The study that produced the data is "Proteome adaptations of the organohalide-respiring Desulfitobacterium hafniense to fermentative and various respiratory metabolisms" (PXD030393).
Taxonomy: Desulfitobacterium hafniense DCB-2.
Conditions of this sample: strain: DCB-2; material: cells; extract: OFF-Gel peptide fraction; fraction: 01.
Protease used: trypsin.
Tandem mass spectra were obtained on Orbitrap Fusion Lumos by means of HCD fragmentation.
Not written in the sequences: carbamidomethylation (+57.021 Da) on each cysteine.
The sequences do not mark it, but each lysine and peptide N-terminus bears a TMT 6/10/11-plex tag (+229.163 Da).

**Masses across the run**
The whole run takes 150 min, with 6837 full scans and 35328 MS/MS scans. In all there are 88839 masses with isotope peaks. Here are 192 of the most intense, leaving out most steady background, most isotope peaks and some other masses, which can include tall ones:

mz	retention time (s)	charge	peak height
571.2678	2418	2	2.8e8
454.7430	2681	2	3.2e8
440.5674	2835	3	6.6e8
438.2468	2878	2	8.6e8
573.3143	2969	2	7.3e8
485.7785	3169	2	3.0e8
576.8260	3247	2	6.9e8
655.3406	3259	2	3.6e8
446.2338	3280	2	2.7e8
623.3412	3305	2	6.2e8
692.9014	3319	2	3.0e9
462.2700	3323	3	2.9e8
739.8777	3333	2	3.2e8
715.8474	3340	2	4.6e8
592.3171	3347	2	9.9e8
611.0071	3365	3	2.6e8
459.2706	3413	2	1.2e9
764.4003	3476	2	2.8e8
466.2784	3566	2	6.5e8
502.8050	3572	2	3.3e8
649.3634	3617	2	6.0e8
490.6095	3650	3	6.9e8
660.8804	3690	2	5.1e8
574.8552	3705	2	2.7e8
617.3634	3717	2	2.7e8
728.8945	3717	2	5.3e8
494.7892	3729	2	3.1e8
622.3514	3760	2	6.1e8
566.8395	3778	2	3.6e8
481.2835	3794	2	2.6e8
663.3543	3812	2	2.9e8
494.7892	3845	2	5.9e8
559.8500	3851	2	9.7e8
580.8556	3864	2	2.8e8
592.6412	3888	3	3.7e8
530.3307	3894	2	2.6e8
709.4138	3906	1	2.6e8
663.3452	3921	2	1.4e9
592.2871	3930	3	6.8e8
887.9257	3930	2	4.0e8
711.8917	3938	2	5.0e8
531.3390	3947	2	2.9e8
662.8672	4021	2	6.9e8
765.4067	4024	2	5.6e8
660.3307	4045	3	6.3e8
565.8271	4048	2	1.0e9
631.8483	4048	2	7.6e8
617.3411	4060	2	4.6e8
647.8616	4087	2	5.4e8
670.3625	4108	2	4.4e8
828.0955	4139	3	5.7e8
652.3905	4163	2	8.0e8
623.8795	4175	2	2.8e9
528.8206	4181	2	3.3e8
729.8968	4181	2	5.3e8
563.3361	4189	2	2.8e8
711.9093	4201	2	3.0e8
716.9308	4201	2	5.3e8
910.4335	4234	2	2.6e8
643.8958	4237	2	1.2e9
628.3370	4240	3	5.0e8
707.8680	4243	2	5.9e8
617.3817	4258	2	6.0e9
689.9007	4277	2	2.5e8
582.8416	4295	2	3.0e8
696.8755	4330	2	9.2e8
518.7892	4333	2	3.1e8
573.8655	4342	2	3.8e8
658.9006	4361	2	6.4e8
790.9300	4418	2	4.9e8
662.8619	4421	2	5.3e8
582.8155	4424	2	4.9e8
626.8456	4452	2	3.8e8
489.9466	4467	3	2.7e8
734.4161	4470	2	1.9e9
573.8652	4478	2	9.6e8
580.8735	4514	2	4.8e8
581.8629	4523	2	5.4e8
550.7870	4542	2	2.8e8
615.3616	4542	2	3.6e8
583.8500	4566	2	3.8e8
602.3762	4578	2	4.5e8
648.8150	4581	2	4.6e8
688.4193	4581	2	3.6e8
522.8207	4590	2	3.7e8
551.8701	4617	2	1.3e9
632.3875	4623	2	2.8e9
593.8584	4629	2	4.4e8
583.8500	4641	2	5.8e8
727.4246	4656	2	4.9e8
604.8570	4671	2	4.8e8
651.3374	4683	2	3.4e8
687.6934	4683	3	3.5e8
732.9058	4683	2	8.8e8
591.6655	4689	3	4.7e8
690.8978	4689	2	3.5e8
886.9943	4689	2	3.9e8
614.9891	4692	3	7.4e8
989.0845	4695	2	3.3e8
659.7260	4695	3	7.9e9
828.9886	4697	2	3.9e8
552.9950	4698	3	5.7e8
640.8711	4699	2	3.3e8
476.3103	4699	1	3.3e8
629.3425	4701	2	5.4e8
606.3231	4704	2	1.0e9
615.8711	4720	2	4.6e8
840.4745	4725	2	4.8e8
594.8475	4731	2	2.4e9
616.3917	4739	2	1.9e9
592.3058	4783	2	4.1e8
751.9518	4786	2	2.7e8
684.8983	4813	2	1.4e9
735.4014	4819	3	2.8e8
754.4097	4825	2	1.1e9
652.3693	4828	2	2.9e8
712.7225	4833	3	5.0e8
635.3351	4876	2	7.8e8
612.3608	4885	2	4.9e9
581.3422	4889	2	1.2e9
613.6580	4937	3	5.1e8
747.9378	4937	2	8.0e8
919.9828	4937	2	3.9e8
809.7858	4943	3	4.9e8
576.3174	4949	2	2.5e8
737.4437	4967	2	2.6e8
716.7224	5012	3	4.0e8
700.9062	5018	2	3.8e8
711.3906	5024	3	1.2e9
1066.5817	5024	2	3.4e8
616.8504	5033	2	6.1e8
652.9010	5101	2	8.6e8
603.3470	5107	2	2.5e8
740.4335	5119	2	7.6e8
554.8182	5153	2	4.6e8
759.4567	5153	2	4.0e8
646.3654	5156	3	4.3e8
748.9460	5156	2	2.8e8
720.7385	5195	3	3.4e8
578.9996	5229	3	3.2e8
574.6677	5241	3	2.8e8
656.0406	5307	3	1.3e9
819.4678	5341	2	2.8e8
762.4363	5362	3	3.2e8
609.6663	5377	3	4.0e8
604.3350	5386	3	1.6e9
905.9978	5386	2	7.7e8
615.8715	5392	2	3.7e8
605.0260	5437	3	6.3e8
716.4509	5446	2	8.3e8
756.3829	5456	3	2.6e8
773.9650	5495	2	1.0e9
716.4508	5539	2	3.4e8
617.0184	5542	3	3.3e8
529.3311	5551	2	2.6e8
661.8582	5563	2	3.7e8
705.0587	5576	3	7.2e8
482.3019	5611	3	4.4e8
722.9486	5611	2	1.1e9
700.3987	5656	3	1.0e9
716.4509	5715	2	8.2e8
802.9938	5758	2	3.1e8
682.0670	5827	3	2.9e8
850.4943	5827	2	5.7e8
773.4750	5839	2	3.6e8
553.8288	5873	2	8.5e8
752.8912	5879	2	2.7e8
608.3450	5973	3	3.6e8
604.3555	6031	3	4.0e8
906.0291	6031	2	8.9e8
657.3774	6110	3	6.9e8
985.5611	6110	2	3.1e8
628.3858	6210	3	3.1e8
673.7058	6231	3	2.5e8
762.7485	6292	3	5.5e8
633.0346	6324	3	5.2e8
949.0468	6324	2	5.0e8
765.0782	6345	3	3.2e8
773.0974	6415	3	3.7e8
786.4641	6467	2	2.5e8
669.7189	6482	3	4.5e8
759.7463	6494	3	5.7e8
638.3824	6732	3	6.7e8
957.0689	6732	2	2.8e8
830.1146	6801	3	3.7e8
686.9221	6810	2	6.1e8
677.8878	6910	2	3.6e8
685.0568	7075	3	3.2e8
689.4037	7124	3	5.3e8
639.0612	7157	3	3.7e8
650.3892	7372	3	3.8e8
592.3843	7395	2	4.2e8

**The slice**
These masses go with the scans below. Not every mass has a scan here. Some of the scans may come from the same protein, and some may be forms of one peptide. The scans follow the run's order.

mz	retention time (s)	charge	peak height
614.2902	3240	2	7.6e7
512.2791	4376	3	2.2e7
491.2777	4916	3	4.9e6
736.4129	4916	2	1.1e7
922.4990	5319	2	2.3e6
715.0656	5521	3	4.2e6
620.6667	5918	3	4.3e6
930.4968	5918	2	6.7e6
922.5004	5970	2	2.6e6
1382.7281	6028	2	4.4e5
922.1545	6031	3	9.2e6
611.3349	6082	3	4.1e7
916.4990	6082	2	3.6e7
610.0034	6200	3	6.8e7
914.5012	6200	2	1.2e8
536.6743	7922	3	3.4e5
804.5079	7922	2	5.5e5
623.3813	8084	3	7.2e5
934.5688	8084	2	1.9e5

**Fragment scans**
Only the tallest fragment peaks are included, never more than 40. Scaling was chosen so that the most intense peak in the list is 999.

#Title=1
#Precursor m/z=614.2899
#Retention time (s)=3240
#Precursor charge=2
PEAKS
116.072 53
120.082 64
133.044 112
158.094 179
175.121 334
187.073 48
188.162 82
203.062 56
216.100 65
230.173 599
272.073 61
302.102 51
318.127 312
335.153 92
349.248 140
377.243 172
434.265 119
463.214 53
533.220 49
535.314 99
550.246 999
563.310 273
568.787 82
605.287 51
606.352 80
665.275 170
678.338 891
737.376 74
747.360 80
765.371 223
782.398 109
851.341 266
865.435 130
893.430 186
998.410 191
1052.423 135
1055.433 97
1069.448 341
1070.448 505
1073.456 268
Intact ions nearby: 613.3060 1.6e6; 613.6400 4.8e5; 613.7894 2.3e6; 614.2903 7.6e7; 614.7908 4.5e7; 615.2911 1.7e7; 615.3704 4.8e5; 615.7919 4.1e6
Suggested sequence: FGEDSQCR
Assignment confidence: 0.99
Could also be: none
From: PurM-like N-terminal domain-containing protein (Dhaf_3890, B8FSB8)
Fragment matches: y1 = 175.121 | y2 = 335.153 | y3 = 463.214 | y4 = 550.246 | y5 = 665.275 | y7 = 851.341 | b1 = 377.243 | b2 = 434.265 | b3 = 563.310 | b4 = 678.338 | b5 = 765.371 | b6 = 893.430 | y1-NH3 = 158.094 | y2-NH3 = 318.127 | y4-NH3 = 533.220 | b5-H2O = 747.360 | a1 = 349.248 | a3 = 535.314 | a5 = 737.376 | a6 = 865.435 | p-H2O(2+) = 605.287 | internal GE = 187.073 | internal SQ = 216.100 | internal GED = 302.102 | F immonium = 120.082 | C(cam) immonium = 133.044 | cleaved tag = 230.173

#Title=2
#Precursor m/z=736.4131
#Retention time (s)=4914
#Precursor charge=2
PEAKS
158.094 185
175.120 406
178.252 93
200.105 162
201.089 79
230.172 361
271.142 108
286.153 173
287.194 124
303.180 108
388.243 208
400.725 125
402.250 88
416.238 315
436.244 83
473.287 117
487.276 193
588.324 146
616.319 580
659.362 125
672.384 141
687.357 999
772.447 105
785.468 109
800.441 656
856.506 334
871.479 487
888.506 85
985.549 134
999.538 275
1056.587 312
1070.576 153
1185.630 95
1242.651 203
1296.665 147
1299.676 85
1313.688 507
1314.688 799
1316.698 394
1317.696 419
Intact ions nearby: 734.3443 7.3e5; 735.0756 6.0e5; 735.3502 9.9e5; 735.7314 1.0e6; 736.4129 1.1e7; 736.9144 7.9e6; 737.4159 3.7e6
Suggested sequence: GEAEALAQAVGAR
Assignment confidence: 0.99
Could also be: none
From: PurM-like N-terminal domain-containing protein (Dhaf_3890, B8FSB8)
Fragment matches: y1 = 175.120 | y3 = 303.180 | y4 = 402.250 | y5 = 473.287 | y7 = 672.384 | y8 = 785.468 | y9 = 856.506 | y10 = 985.549 | y11 = 1056.587 | y12 = 1185.630 | b1 = 287.194 | b2 = 416.238 | b3 = 487.276 | b4 = 616.319 | b5 = 687.357 | b6 = 800.441 | b7 = 871.479 | b8 = 999.538 | b9 = 1070.576 | y1-NH3 = 158.094 | y3-NH3 = 286.153 | a2 = 388.243 | a4 = 588.324 | a5 = 659.362 | a6 = 772.447 | internal AQ = 200.105 | internal EA = 201.089 | internal AQA = 271.142 | cleaved tag = 230.172

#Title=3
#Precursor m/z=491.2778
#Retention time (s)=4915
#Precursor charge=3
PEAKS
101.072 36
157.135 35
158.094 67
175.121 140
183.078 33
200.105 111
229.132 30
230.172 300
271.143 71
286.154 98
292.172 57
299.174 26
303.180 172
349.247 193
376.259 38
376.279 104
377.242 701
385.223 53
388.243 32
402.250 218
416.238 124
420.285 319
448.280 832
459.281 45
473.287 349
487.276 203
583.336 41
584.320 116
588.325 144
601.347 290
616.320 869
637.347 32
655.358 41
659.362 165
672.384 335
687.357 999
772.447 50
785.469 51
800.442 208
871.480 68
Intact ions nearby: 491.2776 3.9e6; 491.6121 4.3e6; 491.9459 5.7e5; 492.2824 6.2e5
Same neutral mass as scan 2, at another charge and at about the same time. Shared peaks include scan 2's b6, b7, y1, y3, y4, y5, y7 and y8.
Suggested sequence: GEAEALAQAVGAR
Assignment confidence: 0.99
Could also be: none
From: PurM-like N-terminal domain-containing protein (Dhaf_3890, B8FSB8)
Fragment matches: y1 = 175.121 | y3 = 303.180 | y4 = 402.250 | y5 = 473.287 | y6 = 601.347 | y7 = 672.384 | y8 = 785.469 | b2 = 416.238 | b3 = 487.276 | b4 = 616.320 | b5 = 687.357 | b6 = 800.442 | b7 = 871.480 | y1-NH3 = 158.094 | y2-NH3 = 229.132 | y3-NH3 = 286.154 | y4-NH3 = 385.223 | y6-NH3 = 584.320 | y7-NH3 = 655.358 | a2 = 388.243 | a3 = 459.281 | a4 = 588.325 | a5 = 659.362 | a6 = 772.447 | internal AQ = 200.105 | internal AQA = 271.143 | internal QAV = 299.174 | Q immonium = 101.072 | cleaved tag = 230.172

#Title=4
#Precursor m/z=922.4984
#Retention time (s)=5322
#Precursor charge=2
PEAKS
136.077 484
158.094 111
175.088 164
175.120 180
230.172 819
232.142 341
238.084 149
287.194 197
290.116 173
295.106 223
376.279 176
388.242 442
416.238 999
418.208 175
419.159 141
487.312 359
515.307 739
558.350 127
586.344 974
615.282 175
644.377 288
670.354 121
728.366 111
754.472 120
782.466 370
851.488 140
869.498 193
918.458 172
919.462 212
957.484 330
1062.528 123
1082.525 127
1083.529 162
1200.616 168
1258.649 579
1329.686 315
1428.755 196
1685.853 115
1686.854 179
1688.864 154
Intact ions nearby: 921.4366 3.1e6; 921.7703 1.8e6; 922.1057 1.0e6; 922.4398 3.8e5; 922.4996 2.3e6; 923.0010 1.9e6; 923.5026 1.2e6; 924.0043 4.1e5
Suggested sequence: GEVAPVSW(ox)ELLGEGR
Assignment confidence: 0.75
Could also be: none
From: Electron transfer flavoprotein alpha/beta-subunit (Dhaf_2775, B8FX80), if the peptide is right
Fragment matches: y1 = 175.120 | y2 = 232.142 | y4 = 418.208 | y6 = 644.377 | y9 = 1062.528 | y11 = 1258.649 | y12 = 1329.686 | y13 = 1428.755 | b1 = 287.194 | b2 = 416.238 | b3 = 515.307 | b4 = 586.344 | b6 = 782.466 | b7 = 869.498 | b9 = 1200.616 | y1-NH3 = 158.094 | y8-H2O = 957.484 | b7-H2O = 851.488 | a2 = 388.242 | a3 = 487.312 | a4 = 558.350 | a6 = 754.472 | internal SW(ox) = 290.116 | internal SW(ox)E = 419.159 | internal PVSW(ox)E = 615.282 | internal PVSW(ox)EL = 728.366 | cleaved tag = 230.172

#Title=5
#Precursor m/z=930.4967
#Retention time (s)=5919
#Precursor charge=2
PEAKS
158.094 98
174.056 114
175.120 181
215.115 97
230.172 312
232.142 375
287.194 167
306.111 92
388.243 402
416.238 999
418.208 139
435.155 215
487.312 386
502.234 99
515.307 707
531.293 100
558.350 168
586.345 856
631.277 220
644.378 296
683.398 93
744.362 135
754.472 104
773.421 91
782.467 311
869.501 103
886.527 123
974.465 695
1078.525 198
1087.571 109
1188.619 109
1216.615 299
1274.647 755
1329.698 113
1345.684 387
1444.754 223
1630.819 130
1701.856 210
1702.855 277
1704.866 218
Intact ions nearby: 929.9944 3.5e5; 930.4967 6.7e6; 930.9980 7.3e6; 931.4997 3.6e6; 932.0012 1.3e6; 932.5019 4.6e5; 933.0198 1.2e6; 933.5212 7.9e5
Suggested sequence: GEVAPVSW(diox)ELLGEGR
Assignment confidence: 0.90
Could also be: none
From: Electron transfer flavoprotein alpha/beta-subunit (Dhaf_2775, B8FX80)
Fragment matches: y1 = 175.120 | y2 = 232.142 | y4 = 418.208 | y5 = 531.293 | y6 = 644.378 | y7 = 773.421 | y9 = 1078.525 | y11 = 1274.647 | y12 = 1345.684 | y13 = 1444.754 | b1 = 287.194 | b2 = 416.238 | b3 = 515.307 | b4 = 586.345 | b5 = 683.398 | b6 = 782.467 | b7 = 869.501 | b8 = 1087.571 | b9 = 1216.615 | b10 = 1329.698 | y1-NH3 = 158.094 | y2-NH3 = 215.115 | y8-NH3 = 974.465 | a2 = 388.243 | a3 = 487.312 | a4 = 558.350 | a6 = 754.472 | a9 = 1188.619 | internal SW(diox) = 306.111 | internal SW(diox)E = 435.155 | internal PVSW(diox) = 502.234 | internal PVSW(diox)E = 631.277 | internal PVSW(diox)EL = 744.362 | cleaved tag = 230.172

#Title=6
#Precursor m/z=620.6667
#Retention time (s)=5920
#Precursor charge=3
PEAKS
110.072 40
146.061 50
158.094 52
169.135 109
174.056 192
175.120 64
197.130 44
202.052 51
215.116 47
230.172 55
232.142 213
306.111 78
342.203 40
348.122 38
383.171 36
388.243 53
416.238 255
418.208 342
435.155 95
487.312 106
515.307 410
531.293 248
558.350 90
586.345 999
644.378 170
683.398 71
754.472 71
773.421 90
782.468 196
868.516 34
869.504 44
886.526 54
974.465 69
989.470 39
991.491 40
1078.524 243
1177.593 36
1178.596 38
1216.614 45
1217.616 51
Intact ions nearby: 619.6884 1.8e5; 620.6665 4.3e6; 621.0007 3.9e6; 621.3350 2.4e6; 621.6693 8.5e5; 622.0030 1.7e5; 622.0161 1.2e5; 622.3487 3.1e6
Same neutral mass as scan 5, in a different charge state and at about the same time. Recurring here: that scan's b9, y1, y2, y4, y5, y6, y7 and y9.
Suggested sequence: GEVAPVSW(diox)ELLGEGR
Assignment confidence: 0.90
Could also be: none
From: Electron transfer flavoprotein alpha/beta-subunit (Dhaf_2775, B8FX80)
Fragment matches: y1 = 175.120 | y2 = 232.142 | y4 = 418.208 | y5 = 531.293 | y6 = 644.378 | y7 = 773.421 | y8 = 991.491 | y9 = 1078.524 | y10 = 1177.593 | b2 = 416.238 | b3 = 515.307 | b4 = 586.345 | b5 = 683.398 | b6 = 782.468 | b7 = 869.504 | b9 = 1216.614 | y1-NH3 = 158.094 | y2-NH3 = 215.116 | y8-NH3 = 974.465 | a2 = 388.243 | a3 = 487.312 | a4 = 558.350 | a6 = 754.472 | internal PV-CO = 169.135 | internal PV = 197.130 | internal SW(diox) = 306.111 | internal W(diox)E = 348.122 | internal SW(diox)E = 435.155 | cleaved tag = 230.172 | y10 13C = 1178.596 | b9 13C = 1217.616

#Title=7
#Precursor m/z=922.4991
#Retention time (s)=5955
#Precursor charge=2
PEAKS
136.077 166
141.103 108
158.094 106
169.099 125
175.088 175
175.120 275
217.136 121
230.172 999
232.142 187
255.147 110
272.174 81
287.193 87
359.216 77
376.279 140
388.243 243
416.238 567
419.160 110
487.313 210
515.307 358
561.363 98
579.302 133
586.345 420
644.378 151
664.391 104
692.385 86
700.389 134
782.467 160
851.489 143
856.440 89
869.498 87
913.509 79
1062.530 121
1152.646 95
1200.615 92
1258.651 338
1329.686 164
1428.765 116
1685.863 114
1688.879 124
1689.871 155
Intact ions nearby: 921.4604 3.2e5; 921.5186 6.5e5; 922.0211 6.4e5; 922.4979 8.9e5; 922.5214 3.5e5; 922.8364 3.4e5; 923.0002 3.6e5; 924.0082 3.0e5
Against scan 6, this peptide measures about 15.99 Da lighter. Shared peaks include scan 6's b2, b3, b4, b6, b7, y1, y2 and y6. Moved by the same mass: that scan's b9 to 1200.615, y9 to 1062.530.
Suggested sequence: GEVAPVSW(ox)ELLGEGR
Assignment confidence: 0.75
Could also be: none
From: Electron transfer flavoprotein alpha/beta-subunit (Dhaf_2775, B8FX80), if the peptide is right
Fragment matches: y1 = 175.120 | y2 = 232.142 | y6 = 644.378 | y9 = 1062.530 | y11 = 1258.651 | y12 = 1329.686 | y13 = 1428.765 | b1 = 287.193 | b2 = 416.238 | b3 = 515.307 | b4 = 586.345 | b6 = 782.467 | b7 = 869.498 | b9 = 1200.615 | y1-NH3 = 158.094 | b7-H2O = 851.489 | a2 = 388.243 | a3 = 487.313 | internal AP-CO = 141.103 | internal AP = 169.099 | internal SW(ox)E = 419.160 | cleaved tag = 230.172

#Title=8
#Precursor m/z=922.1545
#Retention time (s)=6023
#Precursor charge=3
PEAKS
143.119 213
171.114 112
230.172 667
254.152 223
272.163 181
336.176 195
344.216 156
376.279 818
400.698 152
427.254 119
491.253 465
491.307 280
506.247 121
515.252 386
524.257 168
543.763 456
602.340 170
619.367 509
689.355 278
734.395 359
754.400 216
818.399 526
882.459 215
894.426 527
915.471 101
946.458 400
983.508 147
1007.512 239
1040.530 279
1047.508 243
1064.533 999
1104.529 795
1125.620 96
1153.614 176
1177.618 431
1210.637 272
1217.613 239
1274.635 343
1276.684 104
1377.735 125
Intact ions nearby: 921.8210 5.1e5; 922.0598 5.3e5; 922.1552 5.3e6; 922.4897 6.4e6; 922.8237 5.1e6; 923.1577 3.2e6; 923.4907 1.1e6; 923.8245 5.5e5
Suggested sequence: NM(ox)PTEQTGLGITVIGLCDQDK
Assignment confidence: 0.99
Could also be: none
From: PurM-like N-terminal domain-containing protein (Dhaf_3890, B8FSB8)
Fragment matches: y1 = 376.279 | y2 = 491.307 | y3 = 619.367 | y4 = 734.395 | y5 = 894.426 | y6 = 1007.512 | y7 = 1064.533 | y8 = 1177.618 | y9 = 1276.684 | y10 = 1377.735 | b1 = 344.216 | b2 = 491.253 | b4 = 689.355 | b5 = 818.399 | b6 = 946.458 | b7 = 1047.508 | b8 = 1104.529 | b9 = 1217.613 | b10 = 1274.635 | y3-NH3 = 602.340 | y7-NH3(2+) = 524.257 | b2-CH4SO = 427.254 | b5-CH4SO = 754.400 | b6-CH4SO = 882.459 | b7-CH4SO = 983.508 | b8-CH4SO = 1040.530 | b9-CH4SO = 1153.614 | b10-CH4SO = 1210.637 | internal GL-CO = 143.119 | internal GL = 171.114 | internal TGL-H2O = 254.152 | internal TGL = 272.163 | cleaved tag = 230.172

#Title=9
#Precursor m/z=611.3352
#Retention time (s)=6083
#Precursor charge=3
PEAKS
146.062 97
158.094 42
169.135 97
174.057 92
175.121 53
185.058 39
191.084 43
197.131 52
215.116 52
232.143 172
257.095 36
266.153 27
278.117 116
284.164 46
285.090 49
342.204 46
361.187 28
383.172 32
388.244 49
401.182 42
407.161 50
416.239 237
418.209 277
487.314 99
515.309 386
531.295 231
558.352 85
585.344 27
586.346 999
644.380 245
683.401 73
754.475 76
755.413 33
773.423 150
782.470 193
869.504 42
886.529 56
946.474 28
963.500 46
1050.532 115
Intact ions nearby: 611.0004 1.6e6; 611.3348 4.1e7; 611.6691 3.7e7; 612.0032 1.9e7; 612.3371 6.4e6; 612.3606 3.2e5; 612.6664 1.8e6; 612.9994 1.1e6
Against scan 6, the neutral mass is about 27.99 Da lighter. Shared peaks include that scan's b6, b7, y1, y2, y4, y5, y6 and y7. Moved by the same mass: scan 6's y8 to 963.500, y9 to 1050.532.
Suggested sequence: GEVAPVSW(kyn)ELLGEGR
Assignment confidence: 0.90
Could also be: none
From: Electron transfer flavoprotein alpha/beta-subunit (Dhaf_2775, B8FX80)
Fragment matches: y1 = 175.121 | y2 = 232.143 | y3 = 361.187 | y4 = 418.209 | y5 = 531.295 | y5(2+) = 266.153 | y6 = 644.380 | y7 = 773.423 | y8 = 963.500 | y9 = 1050.532 | b2 = 416.239 | b3 = 515.309 | b4 = 586.346 | b5 = 683.401 | b6 = 782.470 | b7 = 869.504 | y1-NH3 = 158.094 | y2-NH3 = 215.116 | y4-NH3 = 401.182 | y7-H2O = 755.413 | y8-NH3 = 946.474 | a2 = 388.244 | a3 = 487.314 | a4 = 558.352 | a6 = 754.475 | internal PV-CO = 169.135 | internal PV = 197.131 | internal SW(kyn) = 278.117 | internal PVS = 284.164 | internal SW(kyn)E = 407.161

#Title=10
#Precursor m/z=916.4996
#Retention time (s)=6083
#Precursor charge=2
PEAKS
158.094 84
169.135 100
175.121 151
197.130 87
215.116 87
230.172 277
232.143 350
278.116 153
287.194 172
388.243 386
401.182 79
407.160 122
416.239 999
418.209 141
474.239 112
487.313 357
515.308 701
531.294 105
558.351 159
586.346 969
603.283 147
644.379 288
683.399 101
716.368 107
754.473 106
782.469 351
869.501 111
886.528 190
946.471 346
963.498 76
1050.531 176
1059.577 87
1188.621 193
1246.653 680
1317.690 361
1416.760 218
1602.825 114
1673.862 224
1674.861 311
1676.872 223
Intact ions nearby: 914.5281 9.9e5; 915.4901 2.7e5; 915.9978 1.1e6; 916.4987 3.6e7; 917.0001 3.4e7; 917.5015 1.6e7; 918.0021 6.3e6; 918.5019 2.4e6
The same neutral mass as scan 9, at another charge and at about the same time. Shared peaks include scan 9's b7, y1, y2, y4, y5, y6, y8 and y9.
Suggested sequence: GEVAPVSW(kyn)ELLGEGR
Assignment confidence: 0.90
Could also be: none
From: Electron transfer flavoprotein alpha/beta-subunit (Dhaf_2775, B8FX80)
Fragment matches: y1 = 175.121 | y2 = 232.143 | y4 = 418.209 | y5 = 531.294 | y6 = 644.379 | y8 = 963.498 | y9 = 1050.531 | y11 = 1246.653 | y12 = 1317.690 | y13 = 1416.760 | b1 = 287.194 | b2 = 416.239 | b3 = 515.308 | b4 = 586.346 | b5 = 683.399 | b6 = 782.469 | b7 = 869.501 | b8 = 1059.577 | b9 = 1188.621 | y1-NH3 = 158.094 | y2-NH3 = 215.116 | y4-NH3 = 401.182 | y8-NH3 = 946.471 | a2 = 388.243 | a3 = 487.313 | a4 = 558.351 | a6 = 754.473 | internal PV-CO = 169.135 | internal PV = 197.130 | internal SW(kyn) = 278.116 | internal SW(kyn)E = 407.160 | internal PVSW(kyn) = 474.239 | internal PVSW(kyn)E = 603.283 | internal PVSW(kyn)EL = 716.368 | cleaved tag = 230.172

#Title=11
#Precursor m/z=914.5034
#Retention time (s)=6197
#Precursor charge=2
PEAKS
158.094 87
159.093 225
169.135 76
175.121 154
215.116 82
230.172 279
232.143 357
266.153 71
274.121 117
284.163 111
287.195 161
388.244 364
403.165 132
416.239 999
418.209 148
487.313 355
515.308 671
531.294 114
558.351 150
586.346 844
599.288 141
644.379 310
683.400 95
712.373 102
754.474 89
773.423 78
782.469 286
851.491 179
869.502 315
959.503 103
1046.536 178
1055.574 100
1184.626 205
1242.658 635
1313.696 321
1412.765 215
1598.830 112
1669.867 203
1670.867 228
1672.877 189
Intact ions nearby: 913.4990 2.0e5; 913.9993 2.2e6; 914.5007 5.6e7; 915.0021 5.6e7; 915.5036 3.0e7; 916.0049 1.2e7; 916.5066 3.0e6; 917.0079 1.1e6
Compared with scan 9, this peptide measures about 3.99 Da lighter. Shared peaks include that scan's b6, b7, y1, y2, y4, y5, y6 and y7. Shifted by that mass: scan 9's y8 to 959.503, y9 to 1046.536.
Suggested sequence: GEVAPVSWELLGEGR
Assignment confidence: 0.99
Could also be: none
From: Electron transfer flavoprotein alpha/beta-subunit (Dhaf_2775, B8FX80)
Fragment matches: y1 = 175.121 | y2 = 232.143 | y4 = 418.209 | y5 = 531.294 | y6 = 644.379 | y7 = 773.423 | y8 = 959.503 | y9 = 1046.536 | y11 = 1242.658 | y12 = 1313.696 | y13 = 1412.765 | b1 = 287.195 | b2 = 416.239 | b3 = 515.308 | b4 = 586.346 | b5 = 683.400 | b6 = 782.469 | b7 = 869.502 | b8 = 1055.574 | b9 = 1184.626 | y1-NH3 = 158.094 | y2-NH3 = 215.116 | b7-H2O = 851.491 | a2 = 388.244 | a3 = 487.313 | a4 = 558.351 | a6 = 754.474 | internal PVS-H2O = 266.153 | internal SW = 274.121 | internal PVS = 284.163 | internal SWE = 403.165 | internal PVSWE = 599.288 | internal PVSWEL = 712.373 | W immonium = 159.093 | cleaved tag = 230.172

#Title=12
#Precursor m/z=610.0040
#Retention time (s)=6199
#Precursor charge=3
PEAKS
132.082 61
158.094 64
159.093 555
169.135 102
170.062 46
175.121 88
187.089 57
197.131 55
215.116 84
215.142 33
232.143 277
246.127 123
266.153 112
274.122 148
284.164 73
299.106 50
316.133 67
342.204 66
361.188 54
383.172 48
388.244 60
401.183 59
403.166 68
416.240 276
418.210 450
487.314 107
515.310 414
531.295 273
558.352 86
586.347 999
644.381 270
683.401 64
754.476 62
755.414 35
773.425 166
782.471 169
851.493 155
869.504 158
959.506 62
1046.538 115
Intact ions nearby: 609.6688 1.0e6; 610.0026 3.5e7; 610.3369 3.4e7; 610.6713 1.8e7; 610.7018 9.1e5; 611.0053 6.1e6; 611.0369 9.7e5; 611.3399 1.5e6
The same neutral mass as scan 11, at another charge and at about the same time. Recurring here: that scan's y1, y2, y4, y5, y6, y7, y8 and y9.
Suggested sequence: GEVAPVSWELLGEGR
Assignment confidence: 0.99
Could also be: none
From: Electron transfer flavoprotein alpha/beta-subunit (Dhaf_2775, B8FX80)
Fragment matches: y1 = 175.121 | y2 = 232.143 | y3 = 361.188 | y4 = 418.210 | y5 = 531.295 | y5(2+) = 266.153 | y6 = 644.381 | y7 = 773.425 | y8 = 959.506 | y9 = 1046.538 | b2 = 416.240 | b3 = 515.310 | b4 = 586.347 | b5 = 683.401 | b6 = 782.471 | b7 = 869.504 | y1-NH3 = 158.094 | y2-NH3 = 215.116 | y4-NH3 = 401.183 | y7-H2O = 755.414 | b7-H2O = 851.493 | a2 = 388.244 | a3 = 487.314 | a4 = 558.352 | a6 = 754.476 | internal PV-CO = 169.135 | internal PV = 197.131 | internal SW-CO = 246.127 | internal SW = 274.122 | internal PVS = 284.164 | internal WE = 316.133 | internal SWE = 403.166 | W immonium = 159.093

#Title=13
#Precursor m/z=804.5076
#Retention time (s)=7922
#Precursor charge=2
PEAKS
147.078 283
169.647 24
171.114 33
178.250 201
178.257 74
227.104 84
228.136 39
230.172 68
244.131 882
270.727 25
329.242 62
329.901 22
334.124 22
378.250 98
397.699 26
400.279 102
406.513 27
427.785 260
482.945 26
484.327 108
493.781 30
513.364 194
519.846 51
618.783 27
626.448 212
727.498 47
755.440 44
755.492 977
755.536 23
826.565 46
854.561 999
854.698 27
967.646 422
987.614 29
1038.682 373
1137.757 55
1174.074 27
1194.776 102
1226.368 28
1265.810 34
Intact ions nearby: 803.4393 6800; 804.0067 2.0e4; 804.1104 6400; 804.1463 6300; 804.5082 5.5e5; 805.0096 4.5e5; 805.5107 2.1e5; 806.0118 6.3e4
Suggested sequence: VALLEVLAVGAVPQ
Assignment confidence: 0.99
Could also be: none
From: PurM-like N-terminal domain-containing protein (Dhaf_3890, B8FSB8)
Fragment matches: y1 = 147.078 | y2 = 244.131 | b1 = 329.242 | b2 = 400.279 | b3 = 513.364 | b4 = 626.448 | b5 = 755.492 | b6 = 854.561 | b7 = 967.646 | b8 = 1038.682 | b9 = 1137.757 | b10 = 1194.776 | b11 = 1265.810 | y2-NH3 = 227.104 | a5 = 727.498 | a6 = 826.565 | internal AV = 171.114 | internal AVG = 228.136 | cleaved tag = 230.172

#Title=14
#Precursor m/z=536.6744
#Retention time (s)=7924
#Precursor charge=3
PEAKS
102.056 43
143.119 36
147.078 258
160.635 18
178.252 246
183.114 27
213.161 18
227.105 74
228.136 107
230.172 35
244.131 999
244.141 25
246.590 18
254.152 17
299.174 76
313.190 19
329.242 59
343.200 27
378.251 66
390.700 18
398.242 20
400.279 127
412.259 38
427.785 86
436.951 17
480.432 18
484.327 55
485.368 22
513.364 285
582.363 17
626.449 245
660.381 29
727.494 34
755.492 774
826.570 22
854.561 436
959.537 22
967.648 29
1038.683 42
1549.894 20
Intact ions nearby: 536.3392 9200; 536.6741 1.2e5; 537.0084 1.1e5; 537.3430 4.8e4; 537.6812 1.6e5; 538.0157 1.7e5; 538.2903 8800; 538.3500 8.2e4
The same neutral mass as scan 13, in a different charge state and at about the same time. Recurring here: scan 13's b3, b4, b5, b6, b7, b8, y1 and y2.
Suggested sequence: VALLEVLAVGAVPQ
Assignment confidence: 0.99
Could also be: none
From: PurM-like N-terminal domain-containing protein (Dhaf_3890, B8FSB8)
Fragment matches: y1 = 147.078 | y2 = 244.131 | y3 = 343.200 | b1 = 329.242 | b2 = 400.279 | b3 = 513.364 | b4 = 626.449 | b5 = 755.492 | b6 = 854.561 | b7 = 967.648 | b8 = 1038.683 | y2-NH3 = 227.105 | a3 = 485.368 | a5 = 727.494 | a6 = 826.570 | internal VL = 213.161 | internal AVG = 228.136 | internal AVGA = 299.174 | E immonium = 102.056 | cleaved tag = 230.172

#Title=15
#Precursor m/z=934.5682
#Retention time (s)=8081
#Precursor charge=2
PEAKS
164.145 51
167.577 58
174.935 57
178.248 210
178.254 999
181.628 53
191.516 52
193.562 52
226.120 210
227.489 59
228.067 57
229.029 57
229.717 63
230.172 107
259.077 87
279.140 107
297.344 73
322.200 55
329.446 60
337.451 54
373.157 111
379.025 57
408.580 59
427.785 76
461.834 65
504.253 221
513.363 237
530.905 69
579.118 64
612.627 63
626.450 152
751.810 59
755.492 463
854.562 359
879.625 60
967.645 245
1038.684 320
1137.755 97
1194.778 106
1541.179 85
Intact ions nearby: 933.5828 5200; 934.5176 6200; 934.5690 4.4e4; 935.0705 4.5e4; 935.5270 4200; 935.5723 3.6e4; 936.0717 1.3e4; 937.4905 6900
Relative to scan 14, the neutral mass is about 260.12 Da heavier. Shared peaks include scan 14's b3, b4, b5, b6, b7 and b8. Shifted by that mass: scan 14's y2 to 504.253 (y4 here).
Suggested sequence: VALLEVLAVGAVPQM(ox)L
Assignment confidence: 0.98
Could also be: none
From: PurM-like N-terminal domain-containing protein (Dhaf_3890, B8FSB8)
Fragment matches: y2 = 279.140 | y4 = 504.253 | b3 = 513.363 | b4 = 626.450 | b5 = 755.492 | b6 = 854.562 | b7 = 967.645 | b8 = 1038.684 | b9 = 1137.755 | b10 = 1194.778 | internal PQ = 226.120 | internal PQM(ox) = 373.157 | cleaved tag = 230.172

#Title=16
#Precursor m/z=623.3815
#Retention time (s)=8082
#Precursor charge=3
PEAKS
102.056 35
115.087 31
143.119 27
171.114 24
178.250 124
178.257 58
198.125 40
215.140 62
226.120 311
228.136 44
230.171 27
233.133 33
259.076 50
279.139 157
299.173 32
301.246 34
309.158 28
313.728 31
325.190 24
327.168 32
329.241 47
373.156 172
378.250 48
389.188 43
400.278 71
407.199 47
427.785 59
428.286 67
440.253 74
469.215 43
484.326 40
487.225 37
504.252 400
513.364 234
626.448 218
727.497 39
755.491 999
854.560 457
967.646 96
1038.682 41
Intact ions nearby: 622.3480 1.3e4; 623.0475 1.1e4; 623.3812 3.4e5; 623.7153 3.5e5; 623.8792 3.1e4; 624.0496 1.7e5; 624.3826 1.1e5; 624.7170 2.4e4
The same neutral mass as scan 15, at another charge and at about the same time. Recurring here: that scan's b3, b4, b5, b6, b7, b8, y2 and y4.
Suggested sequence: VALLEVLAVGAVPQM(ox)L
Assignment confidence: 0.99
Could also be: none
From: PurM-like N-terminal domain-containing protein (Dhaf_3890, B8FSB8)
Fragment matches: y2 = 279.139 | y3 = 407.199 | y4 = 504.252 | b1 = 329.241 | b2 = 400.278 | b3 = 513.364 | b4 = 626.448 | b5 = 755.491 | b6 = 854.560 | b7 = 967.646 | b8 = 1038.682 | y2-CH4SO = 215.140 | y3-H2O = 389.188 | y4-CH4SO = 440.253 | y4-NH3 = 487.225 | a1 = 301.246 | a5 = 727.497 | internal AV-CO = 143.119 | internal AV = 171.114 | internal PQ-CO = 198.125 | internal PQ = 226.120 | internal AVG = 228.136 | internal AVGA = 299.173 | internal VPQ = 325.190 | internal PQM(ox) = 373.156 | E immonium = 102.056 | cleaved tag = 230.171

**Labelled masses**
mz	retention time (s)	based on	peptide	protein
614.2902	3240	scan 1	FGEDSQCR	PurM-like N-terminal domain-containing protein (B8FSB8)
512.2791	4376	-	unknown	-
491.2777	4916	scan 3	GEAEALAQAVGAR	PurM-like N-terminal domain-containing protein (B8FSB8)
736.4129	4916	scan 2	GEAEALAQAVGAR	PurM-like N-terminal domain-containing protein (B8FSB8)
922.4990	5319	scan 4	GEVAPVSW(ox)ELLGEGR (uncertain)	Electron transfer flavoprotein alpha/beta-subunit (B8FX80), if the peptide is right
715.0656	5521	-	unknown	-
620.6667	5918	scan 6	GEVAPVSW(diox)ELLGEGR	Electron transfer flavoprotein alpha/beta-subunit (B8FX80)
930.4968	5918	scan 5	GEVAPVSW(diox)ELLGEGR	Electron transfer flavoprotein alpha/beta-subunit (B8FX80)
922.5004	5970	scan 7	GEVAPVSW(ox)ELLGEGR (uncertain)	Electron transfer flavoprotein alpha/beta-subunit (B8FX80), if the peptide is right
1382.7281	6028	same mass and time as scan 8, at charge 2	NM(ox)PTEQTGLGITVIGLCDQDK	PurM-like N-terminal domain-containing protein (B8FSB8)
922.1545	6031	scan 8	NM(ox)PTEQTGLGITVIGLCDQDK	PurM-like N-terminal domain-containing protein (B8FSB8)
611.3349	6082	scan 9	GEVAPVSW(kyn)ELLGEGR	Electron transfer flavoprotein alpha/beta-subunit (B8FX80)
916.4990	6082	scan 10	GEVAPVSW(kyn)ELLGEGR	Electron transfer flavoprotein alpha/beta-subunit (B8FX80)
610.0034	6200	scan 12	GEVAPVSWELLGEGR	Electron transfer flavoprotein alpha/beta-subunit (B8FX80)
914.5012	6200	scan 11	GEVAPVSWELLGEGR	Electron transfer flavoprotein alpha/beta-subunit (B8FX80)
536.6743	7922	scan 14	VALLEVLAVGAVPQ	PurM-like N-terminal domain-containing protein (B8FSB8)
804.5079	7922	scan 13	VALLEVLAVGAVPQ	PurM-like N-terminal domain-containing protein (B8FSB8)
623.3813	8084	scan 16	VALLEVLAVGAVPQM(ox)L	PurM-like N-terminal domain-containing protein (B8FSB8)
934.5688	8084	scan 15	VALLEVLAVGAVPQM(ox)L	PurM-like N-terminal domain-containing protein (B8FSB8)

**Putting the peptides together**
- Scans 1, 2, 3, 8, 13, 14, 15 and 16: 5 peptides of PurM-like N-terminal domain-containing protein (Dhaf_3890, B8FSB8). These scans cover residues 51-66, 106-126 and 186-206 of its 257 residues.